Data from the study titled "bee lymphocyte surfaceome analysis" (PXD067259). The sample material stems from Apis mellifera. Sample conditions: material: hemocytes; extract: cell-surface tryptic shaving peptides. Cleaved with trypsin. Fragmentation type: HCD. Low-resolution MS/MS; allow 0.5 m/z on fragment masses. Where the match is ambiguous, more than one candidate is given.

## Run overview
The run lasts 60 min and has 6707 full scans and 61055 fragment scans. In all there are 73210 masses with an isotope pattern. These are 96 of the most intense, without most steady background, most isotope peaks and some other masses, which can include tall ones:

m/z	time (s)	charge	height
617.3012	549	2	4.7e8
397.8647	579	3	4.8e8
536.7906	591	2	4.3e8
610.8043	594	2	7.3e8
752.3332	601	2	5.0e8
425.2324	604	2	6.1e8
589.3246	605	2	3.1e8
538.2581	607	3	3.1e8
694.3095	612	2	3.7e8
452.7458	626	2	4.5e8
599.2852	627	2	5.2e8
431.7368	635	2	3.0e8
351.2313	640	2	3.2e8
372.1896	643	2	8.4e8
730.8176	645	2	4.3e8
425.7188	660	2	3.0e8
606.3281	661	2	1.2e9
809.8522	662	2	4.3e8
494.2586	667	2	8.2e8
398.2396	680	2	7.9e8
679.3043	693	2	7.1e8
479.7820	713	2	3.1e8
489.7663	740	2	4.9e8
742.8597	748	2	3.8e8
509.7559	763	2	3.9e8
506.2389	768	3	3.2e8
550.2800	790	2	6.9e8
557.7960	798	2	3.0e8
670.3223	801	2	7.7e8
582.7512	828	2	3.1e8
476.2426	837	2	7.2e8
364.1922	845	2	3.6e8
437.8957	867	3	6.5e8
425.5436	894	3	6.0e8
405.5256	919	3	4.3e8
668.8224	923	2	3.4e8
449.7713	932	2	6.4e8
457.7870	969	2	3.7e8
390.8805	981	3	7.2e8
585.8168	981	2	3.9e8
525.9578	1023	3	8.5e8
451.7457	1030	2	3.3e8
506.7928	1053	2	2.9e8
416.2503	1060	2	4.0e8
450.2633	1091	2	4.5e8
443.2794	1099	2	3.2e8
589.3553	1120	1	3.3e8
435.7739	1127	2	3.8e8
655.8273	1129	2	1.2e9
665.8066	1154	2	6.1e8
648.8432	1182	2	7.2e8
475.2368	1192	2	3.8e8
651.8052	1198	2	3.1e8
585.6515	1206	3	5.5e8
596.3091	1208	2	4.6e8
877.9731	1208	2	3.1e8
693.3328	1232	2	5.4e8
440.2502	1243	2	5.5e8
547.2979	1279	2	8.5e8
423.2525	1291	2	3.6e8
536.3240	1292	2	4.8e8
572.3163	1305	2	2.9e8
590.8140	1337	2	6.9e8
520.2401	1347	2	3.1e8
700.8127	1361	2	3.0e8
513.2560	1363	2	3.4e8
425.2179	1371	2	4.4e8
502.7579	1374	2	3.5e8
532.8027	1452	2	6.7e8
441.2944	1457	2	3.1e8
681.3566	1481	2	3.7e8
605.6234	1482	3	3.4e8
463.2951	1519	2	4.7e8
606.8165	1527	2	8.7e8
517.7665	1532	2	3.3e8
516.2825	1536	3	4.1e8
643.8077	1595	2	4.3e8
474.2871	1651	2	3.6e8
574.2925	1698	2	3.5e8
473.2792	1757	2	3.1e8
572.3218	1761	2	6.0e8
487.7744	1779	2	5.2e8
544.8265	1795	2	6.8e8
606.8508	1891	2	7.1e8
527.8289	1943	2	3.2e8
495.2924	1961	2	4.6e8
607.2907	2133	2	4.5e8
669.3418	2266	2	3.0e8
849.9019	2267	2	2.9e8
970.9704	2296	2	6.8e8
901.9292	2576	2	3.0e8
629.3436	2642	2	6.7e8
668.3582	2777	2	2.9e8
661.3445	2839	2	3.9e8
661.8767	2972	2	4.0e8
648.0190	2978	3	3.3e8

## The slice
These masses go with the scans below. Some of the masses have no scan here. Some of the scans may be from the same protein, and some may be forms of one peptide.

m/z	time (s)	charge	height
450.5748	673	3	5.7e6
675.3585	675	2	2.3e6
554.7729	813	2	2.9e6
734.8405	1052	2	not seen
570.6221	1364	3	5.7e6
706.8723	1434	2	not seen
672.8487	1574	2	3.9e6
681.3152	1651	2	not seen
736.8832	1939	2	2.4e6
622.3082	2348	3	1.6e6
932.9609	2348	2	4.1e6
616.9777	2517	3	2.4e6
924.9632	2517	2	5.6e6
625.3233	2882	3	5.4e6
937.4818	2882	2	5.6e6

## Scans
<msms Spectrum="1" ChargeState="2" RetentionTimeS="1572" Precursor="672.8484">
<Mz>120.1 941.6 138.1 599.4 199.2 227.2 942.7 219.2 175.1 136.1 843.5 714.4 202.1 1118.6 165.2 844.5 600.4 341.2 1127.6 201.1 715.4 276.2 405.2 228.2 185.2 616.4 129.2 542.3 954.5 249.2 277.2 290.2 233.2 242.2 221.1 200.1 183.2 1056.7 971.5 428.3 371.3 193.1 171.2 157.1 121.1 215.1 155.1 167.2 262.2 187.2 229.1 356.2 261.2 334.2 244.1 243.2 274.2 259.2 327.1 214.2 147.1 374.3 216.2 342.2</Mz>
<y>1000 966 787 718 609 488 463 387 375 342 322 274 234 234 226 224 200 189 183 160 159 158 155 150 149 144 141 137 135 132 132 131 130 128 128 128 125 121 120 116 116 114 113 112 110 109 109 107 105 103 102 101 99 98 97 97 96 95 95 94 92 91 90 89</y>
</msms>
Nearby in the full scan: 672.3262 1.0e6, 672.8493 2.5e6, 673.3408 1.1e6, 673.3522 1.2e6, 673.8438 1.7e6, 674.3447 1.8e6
Annotation:
175.1,y(1) +R
274.2,y(2) +V
542.3,y(5) +PGN
599.4,y(6) +G
714.4,y(7) +D
843.5,y(8) +E
971.5,y(9) +Q
1118.6,y(10) +F
616.4,y(11) 2+ +L
227.2,b(2) +LL
374.3,b(3) +F
157.1,y(1)-H2O
371.3,y(3)-NH3
428.3,y(4)-NH3
356.2,b(3)-H2O
199.2,a(2)
120.1,immonium F
600.4,y(6) 13C
715.4,y(7) 13C
844.5,y(8) 13C
Putative peptide: LLFQEDGPGNVR, probability 99%
Source protein: Neurexin-4 isoform X1 (LOC551807, A0A7M7MMK6)

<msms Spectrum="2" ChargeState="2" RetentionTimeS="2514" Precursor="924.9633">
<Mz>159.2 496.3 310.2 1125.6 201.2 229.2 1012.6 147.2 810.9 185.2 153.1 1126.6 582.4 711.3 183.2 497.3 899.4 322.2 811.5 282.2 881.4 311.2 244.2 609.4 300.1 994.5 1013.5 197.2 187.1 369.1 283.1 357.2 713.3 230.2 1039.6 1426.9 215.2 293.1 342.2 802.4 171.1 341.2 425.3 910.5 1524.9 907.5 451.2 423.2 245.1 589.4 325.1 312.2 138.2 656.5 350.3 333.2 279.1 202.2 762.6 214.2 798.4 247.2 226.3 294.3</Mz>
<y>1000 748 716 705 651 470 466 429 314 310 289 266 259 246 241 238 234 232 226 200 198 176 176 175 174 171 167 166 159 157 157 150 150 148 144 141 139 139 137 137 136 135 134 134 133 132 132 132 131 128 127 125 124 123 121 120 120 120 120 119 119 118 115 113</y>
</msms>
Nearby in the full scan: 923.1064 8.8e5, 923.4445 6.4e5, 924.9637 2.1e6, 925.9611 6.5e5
Annotation:
147.2,y(1) +K
310.2,y(2) +Y
496.3,y(3) +W
609.4,y(4) +I
910.5,y(7) +STL
1039.6,y(8) +E
1426.9,y(12)
762.6,y(13) 2+ +P
810.9,y(14) 2+ +P
229.2,b(2) +PM
423.2,b(4) +PP
711.3,b(7) +SSN
293.1,y(2)-NH3
201.2,a(2)
159.2,immonium W
497.3,y(3) 13C
Putative peptide: PMPPSSNVESTLIWYK, probability 99%
Source protein: Sodium/potassium-transporting ATPase subunit beta-2 (408722, A0A7M7R6N0)

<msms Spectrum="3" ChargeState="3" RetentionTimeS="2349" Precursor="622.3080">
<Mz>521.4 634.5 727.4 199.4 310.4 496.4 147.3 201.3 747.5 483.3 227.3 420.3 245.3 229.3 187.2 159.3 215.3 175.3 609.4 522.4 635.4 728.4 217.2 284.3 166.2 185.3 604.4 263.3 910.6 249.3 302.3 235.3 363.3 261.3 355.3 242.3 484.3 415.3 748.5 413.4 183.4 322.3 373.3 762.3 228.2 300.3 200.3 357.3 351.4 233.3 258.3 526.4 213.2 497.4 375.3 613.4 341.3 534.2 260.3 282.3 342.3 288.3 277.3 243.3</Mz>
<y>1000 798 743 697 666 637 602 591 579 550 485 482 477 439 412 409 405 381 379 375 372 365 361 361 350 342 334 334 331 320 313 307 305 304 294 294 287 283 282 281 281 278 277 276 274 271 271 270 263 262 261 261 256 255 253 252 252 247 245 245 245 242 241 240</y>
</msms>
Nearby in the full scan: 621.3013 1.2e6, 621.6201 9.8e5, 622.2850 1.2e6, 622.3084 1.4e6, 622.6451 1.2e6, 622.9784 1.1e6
Relative to scan 2, the neutral mass is about 15.99 Da heavier. The peaks in common include scan 2's y(1), y(2), y(3), y(4) and y(7). Shifted by that mass: that scan's b(2) to 245.3, b(7) to 727.4.
Annotation:
147.3,y(1) +K
310.4,y(2) +Y
496.4,y(3) +W
609.4,y(4) +I
910.6,y(7) +STL
245.3,b(2) +PM[Oxidation]
526.4,b(5) +PPS
613.4,b(6) +S
727.4,b(7) +N
217.2,a(2)
159.3,immonium W
497.4,y(3) 13C
728.4,b(7) 13C
Putative peptide: PM[Oxidation]PPSSNVESTLIWYK, probability 99%
Source protein: Sodium/potassium-transporting ATPase subunit beta-2 (408722, A0A7M7R6N0)

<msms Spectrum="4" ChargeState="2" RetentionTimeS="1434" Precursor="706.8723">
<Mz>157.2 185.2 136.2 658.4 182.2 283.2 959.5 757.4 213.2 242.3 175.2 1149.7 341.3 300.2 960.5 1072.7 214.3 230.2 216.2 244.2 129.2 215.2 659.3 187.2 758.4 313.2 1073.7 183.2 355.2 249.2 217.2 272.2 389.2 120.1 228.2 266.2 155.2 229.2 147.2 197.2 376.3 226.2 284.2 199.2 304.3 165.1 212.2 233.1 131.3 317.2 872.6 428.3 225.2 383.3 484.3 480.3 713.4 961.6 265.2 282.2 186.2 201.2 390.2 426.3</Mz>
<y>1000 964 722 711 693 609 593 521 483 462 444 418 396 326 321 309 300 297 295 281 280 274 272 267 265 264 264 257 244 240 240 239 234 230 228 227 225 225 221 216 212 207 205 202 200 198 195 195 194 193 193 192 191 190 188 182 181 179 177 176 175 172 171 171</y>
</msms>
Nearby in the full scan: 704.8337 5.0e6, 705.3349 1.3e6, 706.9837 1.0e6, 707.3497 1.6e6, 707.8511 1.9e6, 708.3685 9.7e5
Annotation:
175.2,y(1) +R
304.3,y(2) +E
658.4,y(5) +PQE
757.4,y(6) +V
872.6,y(7) +D
959.5,y(8) +S
480.3,y(8) 2+
1072.7,y(9) +L
213.2,b(2) +VL
341.3,b(3) +Q
157.2,y(1)-H2O
185.2,a(2)
313.2,a(3)
426.3,a(4)
659.3,y(5) 13C
758.4,y(6) 13C
960.5,y(8) 13C
1073.7,y(9) 13C
Putative peptide: VLQLSDVPQEER, probability 99%
Source protein: Innexin (LOC725480, A0A7M7G1S0)

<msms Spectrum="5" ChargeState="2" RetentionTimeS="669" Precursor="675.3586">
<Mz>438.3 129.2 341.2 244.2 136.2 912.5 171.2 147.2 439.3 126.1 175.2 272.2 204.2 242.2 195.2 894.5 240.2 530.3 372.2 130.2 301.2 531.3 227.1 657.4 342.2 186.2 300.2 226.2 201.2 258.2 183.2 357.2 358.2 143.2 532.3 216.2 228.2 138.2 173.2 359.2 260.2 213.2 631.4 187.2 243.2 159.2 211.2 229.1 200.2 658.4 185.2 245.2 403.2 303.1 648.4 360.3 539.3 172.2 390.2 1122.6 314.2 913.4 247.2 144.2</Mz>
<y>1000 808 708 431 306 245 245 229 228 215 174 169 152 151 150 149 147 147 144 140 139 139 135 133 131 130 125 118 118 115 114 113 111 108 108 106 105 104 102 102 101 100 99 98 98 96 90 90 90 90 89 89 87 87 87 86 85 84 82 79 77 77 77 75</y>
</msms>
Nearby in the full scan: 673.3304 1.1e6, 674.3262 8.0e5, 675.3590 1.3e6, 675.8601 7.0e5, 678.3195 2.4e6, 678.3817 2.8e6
Annotation:
147.2,y(1) +K
244.2,y(2) +P
341.2,y(3) +P
438.3,y(4) +P
539.3,y(5) +T
1122.6,y(9)
228.2,b(2) +KV
357.2,b(3) +E
648.4,b(5) +QY
912.5,b(7) +YT
129.2,y(1)-H2O
226.2,y(2)-H2O
211.2,b(2)-NH3
631.4,b(5)-NH3
894.5,b(7)-H2O
200.2,a(2)
136.2,immonium Y
439.3,y(4) 13C
913.4,b(7) 13C
Putative peptide: KVEQYYTPPPK, probability 99%
Source protein: Sodium/potassium-transporting ATPase subunit beta-2 (408722, A0A7M7R6N0)

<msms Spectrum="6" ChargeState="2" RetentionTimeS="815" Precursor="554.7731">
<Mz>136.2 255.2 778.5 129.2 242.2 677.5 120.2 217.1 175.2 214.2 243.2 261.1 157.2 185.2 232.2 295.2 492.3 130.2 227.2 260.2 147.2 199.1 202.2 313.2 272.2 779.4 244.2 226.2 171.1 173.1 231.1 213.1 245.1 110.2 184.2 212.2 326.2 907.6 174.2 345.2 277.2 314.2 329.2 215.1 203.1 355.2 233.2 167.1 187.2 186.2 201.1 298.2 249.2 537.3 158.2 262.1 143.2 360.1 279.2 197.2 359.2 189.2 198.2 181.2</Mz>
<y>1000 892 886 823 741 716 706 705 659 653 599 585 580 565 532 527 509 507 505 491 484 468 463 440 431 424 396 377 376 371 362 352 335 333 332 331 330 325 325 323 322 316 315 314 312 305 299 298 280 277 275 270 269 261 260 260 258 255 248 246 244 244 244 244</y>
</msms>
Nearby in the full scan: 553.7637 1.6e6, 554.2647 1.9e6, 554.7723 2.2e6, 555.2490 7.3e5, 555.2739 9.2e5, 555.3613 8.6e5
Annotation:
175.2,y(1) +R
232.2,y(2) +G
345.2,y(3) +L
492.3,y(4) +F
677.5,y(6) +GQ
778.5,y(7) +T
907.6,y(8) +E
202.2,b(2) +NS
157.2,y(1)-H2O
214.2,y(2)-H2O
184.2,b(2)-H2O
313.2,b(3)-H2O
120.2,immonium F
779.4,y(7) 13C
Putative peptide: NSETGQFLGR, probability 99%
Source protein: Sodium/potassium-transporting ATPase subunit beta-2 (408722, A0A7M7R6N0)

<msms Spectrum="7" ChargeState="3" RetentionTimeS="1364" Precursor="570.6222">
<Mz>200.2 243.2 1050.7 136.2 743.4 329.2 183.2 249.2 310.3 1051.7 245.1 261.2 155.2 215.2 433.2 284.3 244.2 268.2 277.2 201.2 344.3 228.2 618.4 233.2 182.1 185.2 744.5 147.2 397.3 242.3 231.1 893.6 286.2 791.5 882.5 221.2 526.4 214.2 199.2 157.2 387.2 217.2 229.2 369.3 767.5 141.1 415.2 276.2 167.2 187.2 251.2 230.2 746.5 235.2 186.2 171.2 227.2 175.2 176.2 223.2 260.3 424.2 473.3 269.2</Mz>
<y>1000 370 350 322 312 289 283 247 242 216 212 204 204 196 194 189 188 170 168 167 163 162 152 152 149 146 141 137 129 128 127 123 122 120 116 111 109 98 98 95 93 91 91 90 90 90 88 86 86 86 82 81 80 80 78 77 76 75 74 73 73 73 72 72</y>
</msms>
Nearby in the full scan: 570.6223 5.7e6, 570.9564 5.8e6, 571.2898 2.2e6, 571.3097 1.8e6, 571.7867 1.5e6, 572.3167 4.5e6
Annotation:
147.2,y(1) +K
260.3,y(2) +I
397.3,y(3) +H
199.2,y(3) 2+
526.4,y(4) +E
767.5,y(6) +LQ
882.5,y(7) +D
1050.7,y(9) +PA
228.2,b(2) +NL
243.2,y(2)-NH3
200.2,a(2)
1051.7,y(9) 13C
Putative peptide: NLPSTM[Oxidation]PADLQEHIK, probability 99%
Source protein: Sodium/potassium-transporting ATPase subunit beta-2 (408722, A0A7M7R6N0)

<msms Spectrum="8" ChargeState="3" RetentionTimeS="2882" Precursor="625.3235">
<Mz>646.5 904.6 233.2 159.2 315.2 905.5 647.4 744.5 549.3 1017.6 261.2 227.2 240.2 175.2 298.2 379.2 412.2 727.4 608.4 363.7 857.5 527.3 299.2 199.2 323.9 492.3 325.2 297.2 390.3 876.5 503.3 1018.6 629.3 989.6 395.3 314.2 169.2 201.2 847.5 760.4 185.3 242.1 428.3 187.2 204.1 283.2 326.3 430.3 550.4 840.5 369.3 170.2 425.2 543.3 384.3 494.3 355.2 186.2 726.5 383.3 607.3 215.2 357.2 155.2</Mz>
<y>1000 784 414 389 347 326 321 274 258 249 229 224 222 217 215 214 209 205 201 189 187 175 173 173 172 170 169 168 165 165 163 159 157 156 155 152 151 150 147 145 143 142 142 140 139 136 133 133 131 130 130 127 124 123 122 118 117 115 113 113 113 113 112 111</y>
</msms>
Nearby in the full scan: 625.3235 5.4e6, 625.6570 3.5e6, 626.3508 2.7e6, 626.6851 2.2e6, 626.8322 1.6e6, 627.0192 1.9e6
Annotation:
175.2,y(1) +R
379.2,y(3) +GF
492.3,y(4) +L
549.3,y(5) +G
646.5,y(6) +P
323.9,y(6) 2+
760.4,y(7) +N
847.5,y(8) +S
904.6,y(9) +G
1017.6,y(10) +I
315.2,b(2) +WQ
428.3,b(3) +L
543.3,b(4) +D
744.5,b(6) +NS
857.5,b(7) +L
297.2,b(2)-H2O
298.2,b(2)-NH3
727.4,b(6)-NH3
840.5,b(7)-NH3
159.2,immonium W
647.4,y(6) 13C
905.5,y(9) 13C
1018.6,y(10) 13C
Putative peptide: WQLDNSLIGSNPGLGFR, probability 99%
Source protein: Sodium/potassium-transporting ATPase subunit beta-2 (408722, A0A7M7R6N0)

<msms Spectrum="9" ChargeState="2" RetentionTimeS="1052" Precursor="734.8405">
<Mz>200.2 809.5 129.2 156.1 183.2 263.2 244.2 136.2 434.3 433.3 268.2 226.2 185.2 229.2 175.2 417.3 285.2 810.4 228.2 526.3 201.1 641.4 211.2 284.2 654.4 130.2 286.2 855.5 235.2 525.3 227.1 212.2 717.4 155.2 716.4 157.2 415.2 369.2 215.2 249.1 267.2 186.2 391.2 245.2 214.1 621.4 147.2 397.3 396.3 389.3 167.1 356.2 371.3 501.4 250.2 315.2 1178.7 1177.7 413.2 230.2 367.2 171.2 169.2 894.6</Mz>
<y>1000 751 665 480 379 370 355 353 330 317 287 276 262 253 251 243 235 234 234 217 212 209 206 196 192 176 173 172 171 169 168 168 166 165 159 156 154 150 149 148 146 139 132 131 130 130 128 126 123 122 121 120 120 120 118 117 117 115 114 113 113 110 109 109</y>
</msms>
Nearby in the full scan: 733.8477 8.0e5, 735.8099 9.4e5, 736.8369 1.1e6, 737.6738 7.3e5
Relative to scan 7, this peptide measures about 241.18 Da lighter. The peaks in common include that scan's b(2). Moved by the same mass: that scan's y(3) to 156.1 (y(1) here), y(4) to 285.2 (y(2) here), y(6) to 526.3 (y(4) here), y(7) to 641.4 (y(5) here), y(9) to 809.5 (y(7) here).
Annotation:
156.1,y(1) +H
285.2,y(2) +E
413.2,y(3) +Q
526.3,y(4) +L
641.4,y(5) +D
809.5,y(7) +PA
621.4,y(11) 2+
228.2,b(2) +NL
267.2,y(2)-H2O
211.2,b(2)-NH3
200.2,a(2)
396.3,y(3)-NH3 or y(7)-H2O 2+
Putative peptide: NLPSTM[Oxidation]PADLQEH, probability 99%
Source protein: Sodium/potassium-transporting ATPase subunit beta-2 (408722, A0A7M7R6N0)

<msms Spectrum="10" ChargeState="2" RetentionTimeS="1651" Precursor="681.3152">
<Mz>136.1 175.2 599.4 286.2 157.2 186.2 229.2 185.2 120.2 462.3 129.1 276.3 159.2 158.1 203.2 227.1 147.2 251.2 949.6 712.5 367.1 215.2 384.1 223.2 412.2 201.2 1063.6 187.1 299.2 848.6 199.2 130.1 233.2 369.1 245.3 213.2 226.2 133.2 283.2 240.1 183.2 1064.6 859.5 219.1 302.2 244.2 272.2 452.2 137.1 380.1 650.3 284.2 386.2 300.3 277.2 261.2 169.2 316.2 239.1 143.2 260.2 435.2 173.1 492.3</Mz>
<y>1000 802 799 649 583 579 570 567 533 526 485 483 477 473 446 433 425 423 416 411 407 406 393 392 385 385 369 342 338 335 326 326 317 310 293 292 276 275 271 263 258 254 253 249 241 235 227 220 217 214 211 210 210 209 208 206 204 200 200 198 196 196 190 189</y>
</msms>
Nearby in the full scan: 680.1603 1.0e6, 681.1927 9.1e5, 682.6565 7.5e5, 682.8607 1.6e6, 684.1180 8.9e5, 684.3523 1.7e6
Annotation:
276.3,y(2) +TR
462.3,y(3) +W
599.4,y(4) +H
712.5,y(5) +L
859.5,y(6) +F
203.2,b(2) +SD
650.3,b(6)
157.2,y(1)-H2O
185.2,b(2)-H2O
175.2,y(1) or a(2)
120.2,immonium F
159.2,immonium W
Putative peptide: SDEGNFLHWTR, probability 99%
Source protein: Sodium/potassium-transporting ATPase subunit beta-2 (408722, A0A7M7R6N0)

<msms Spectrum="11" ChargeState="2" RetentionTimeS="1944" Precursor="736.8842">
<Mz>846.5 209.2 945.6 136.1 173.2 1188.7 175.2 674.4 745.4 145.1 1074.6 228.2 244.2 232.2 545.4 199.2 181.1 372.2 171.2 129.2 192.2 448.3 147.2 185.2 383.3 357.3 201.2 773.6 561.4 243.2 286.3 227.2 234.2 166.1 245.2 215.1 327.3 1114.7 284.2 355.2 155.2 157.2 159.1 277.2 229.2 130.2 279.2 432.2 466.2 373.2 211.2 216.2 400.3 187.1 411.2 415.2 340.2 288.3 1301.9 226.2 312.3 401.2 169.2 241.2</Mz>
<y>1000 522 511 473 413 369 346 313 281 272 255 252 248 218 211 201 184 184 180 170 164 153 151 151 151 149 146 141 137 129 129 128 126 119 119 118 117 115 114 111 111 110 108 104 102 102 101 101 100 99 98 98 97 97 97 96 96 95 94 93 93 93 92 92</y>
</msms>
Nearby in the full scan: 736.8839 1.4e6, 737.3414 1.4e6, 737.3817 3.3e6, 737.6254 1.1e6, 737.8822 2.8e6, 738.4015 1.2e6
Annotation:
175.2,y(1) +R
448.3,y(4) +GTD
561.4,y(5) +I
674.4,y(6) +I
773.6,y(7) +V
171.2,b(2) +LG
415.2,b(4) +ED
157.2,y(1)-H2O
Putative peptide: LGEDGDIVIIGTDR, probability 90%
Source protein: Activating signal cointegrator 1 complex subunit 1 (551376, A0A7M7R899)

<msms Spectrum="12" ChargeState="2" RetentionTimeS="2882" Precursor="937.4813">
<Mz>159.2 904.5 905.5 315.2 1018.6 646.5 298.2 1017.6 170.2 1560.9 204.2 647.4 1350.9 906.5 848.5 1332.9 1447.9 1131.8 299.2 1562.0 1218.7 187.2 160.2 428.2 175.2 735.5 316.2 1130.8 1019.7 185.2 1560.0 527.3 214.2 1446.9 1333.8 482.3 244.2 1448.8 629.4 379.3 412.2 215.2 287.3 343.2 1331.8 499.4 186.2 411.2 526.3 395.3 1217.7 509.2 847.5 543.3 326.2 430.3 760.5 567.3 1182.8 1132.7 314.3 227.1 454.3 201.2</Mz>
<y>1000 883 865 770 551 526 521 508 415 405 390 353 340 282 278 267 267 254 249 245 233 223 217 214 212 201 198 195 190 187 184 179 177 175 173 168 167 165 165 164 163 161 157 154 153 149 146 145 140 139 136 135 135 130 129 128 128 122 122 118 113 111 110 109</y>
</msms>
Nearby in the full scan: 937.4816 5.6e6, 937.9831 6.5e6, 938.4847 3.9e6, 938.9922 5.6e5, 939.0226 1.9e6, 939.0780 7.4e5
The same neutral mass as scan 8, in a different charge state and at about the same time. Shared peaks include scan 8's b(4), y(1), y(3), y(6), y(7), y(8), y(9) and y(10).
Annotation:
175.2,y(1) +R
379.3,y(3) +GF
646.5,y(6) +PGL
760.5,y(7) +N
847.5,y(8) +S
904.5,y(9) +G
1017.6,y(10) +I
1130.8,y(11) +L
1217.7,y(12) +S
1331.8,y(13) +N
1446.9,y(14) +D
1560.0,y(15) +L
315.2,b(2) +WQ
428.2,b(3) +L
543.3,b(4) +D
298.2,b(2)-NH3
411.2,b(3)-NH3
526.3,b(4)-NH3
287.3,a(2)
629.4,y(6)-NH3 or a(5)
Putative peptide: WQLDNSLIGSNPGLGFR, probability 99%
Source protein: Sodium/potassium-transporting ATPase subunit beta-2 (408722, A0A7M7R6N0)

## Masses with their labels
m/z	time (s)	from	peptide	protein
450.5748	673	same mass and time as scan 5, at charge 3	KVEQYYTPPPK	Sodium/potassium-transporting ATPase subunit beta-2 (A0A7M7R6N0)
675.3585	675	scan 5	KVEQYYTPPPK	Sodium/potassium-transporting ATPase subunit beta-2 (A0A7M7R6N0)
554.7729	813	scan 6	NSETGQFLGR	Sodium/potassium-transporting ATPase subunit beta-2 (A0A7M7R6N0)
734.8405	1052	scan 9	NLPSTM[Oxidation]PADLQEH	Sodium/potassium-transporting ATPase subunit beta-2 (A0A7M7R6N0)
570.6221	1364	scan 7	NLPSTM[Oxidation]PADLQEHIK	Sodium/potassium-transporting ATPase subunit beta-2 (A0A7M7R6N0)
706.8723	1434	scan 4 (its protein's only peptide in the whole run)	VLQLSDVPQEER	Innexin (A0A7M7G1S0) (rests on one peptide)
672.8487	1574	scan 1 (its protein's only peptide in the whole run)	LLFQEDGPGNVR	Neurexin-4 isoform X1 (A0A7M7MMK6) (rests on one peptide)
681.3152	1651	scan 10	SDEGNFLHWTR	Sodium/potassium-transporting ATPase subunit beta-2 (A0A7M7R6N0)
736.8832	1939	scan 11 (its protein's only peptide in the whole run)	LGEDGDIVIIGTDR	Activating signal cointegrator 1 complex subunit 1 (A0A7M7R899) (rests on one peptide)
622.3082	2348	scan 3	PM[Oxidation]PPSSNVESTLIWYK	Sodium/potassium-transporting ATPase subunit beta-2 (A0A7M7R6N0)
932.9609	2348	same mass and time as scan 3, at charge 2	PM[Oxidation]PPSSNVESTLIWYK	Sodium/potassium-transporting ATPase subunit beta-2 (A0A7M7R6N0)
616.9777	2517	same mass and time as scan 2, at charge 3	PMPPSSNVESTLIWYK	Sodium/potassium-transporting ATPase subunit beta-2 (A0A7M7R6N0)
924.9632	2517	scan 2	PMPPSSNVESTLIWYK	Sodium/potassium-transporting ATPase subunit beta-2 (A0A7M7R6N0)
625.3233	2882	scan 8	WQLDNSLIGSNPGLGFR	Sodium/potassium-transporting ATPase subunit beta-2 (A0A7M7R6N0)
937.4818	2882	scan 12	WQLDNSLIGSNPGLGFR	Sodium/potassium-transporting ATPase subunit beta-2 (A0A7M7R6N0)

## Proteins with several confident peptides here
- Scans 2, 3, 5, 6, 7, 8, 9, 10 and 12: 7 peptides of Sodium/potassium-transporting ATPase subunit beta-2 (408722, A0A7M7R6N0). These scans cover residues 5-15, 28-37, 78-110, 112-122 and 204-218 of its 315 residues.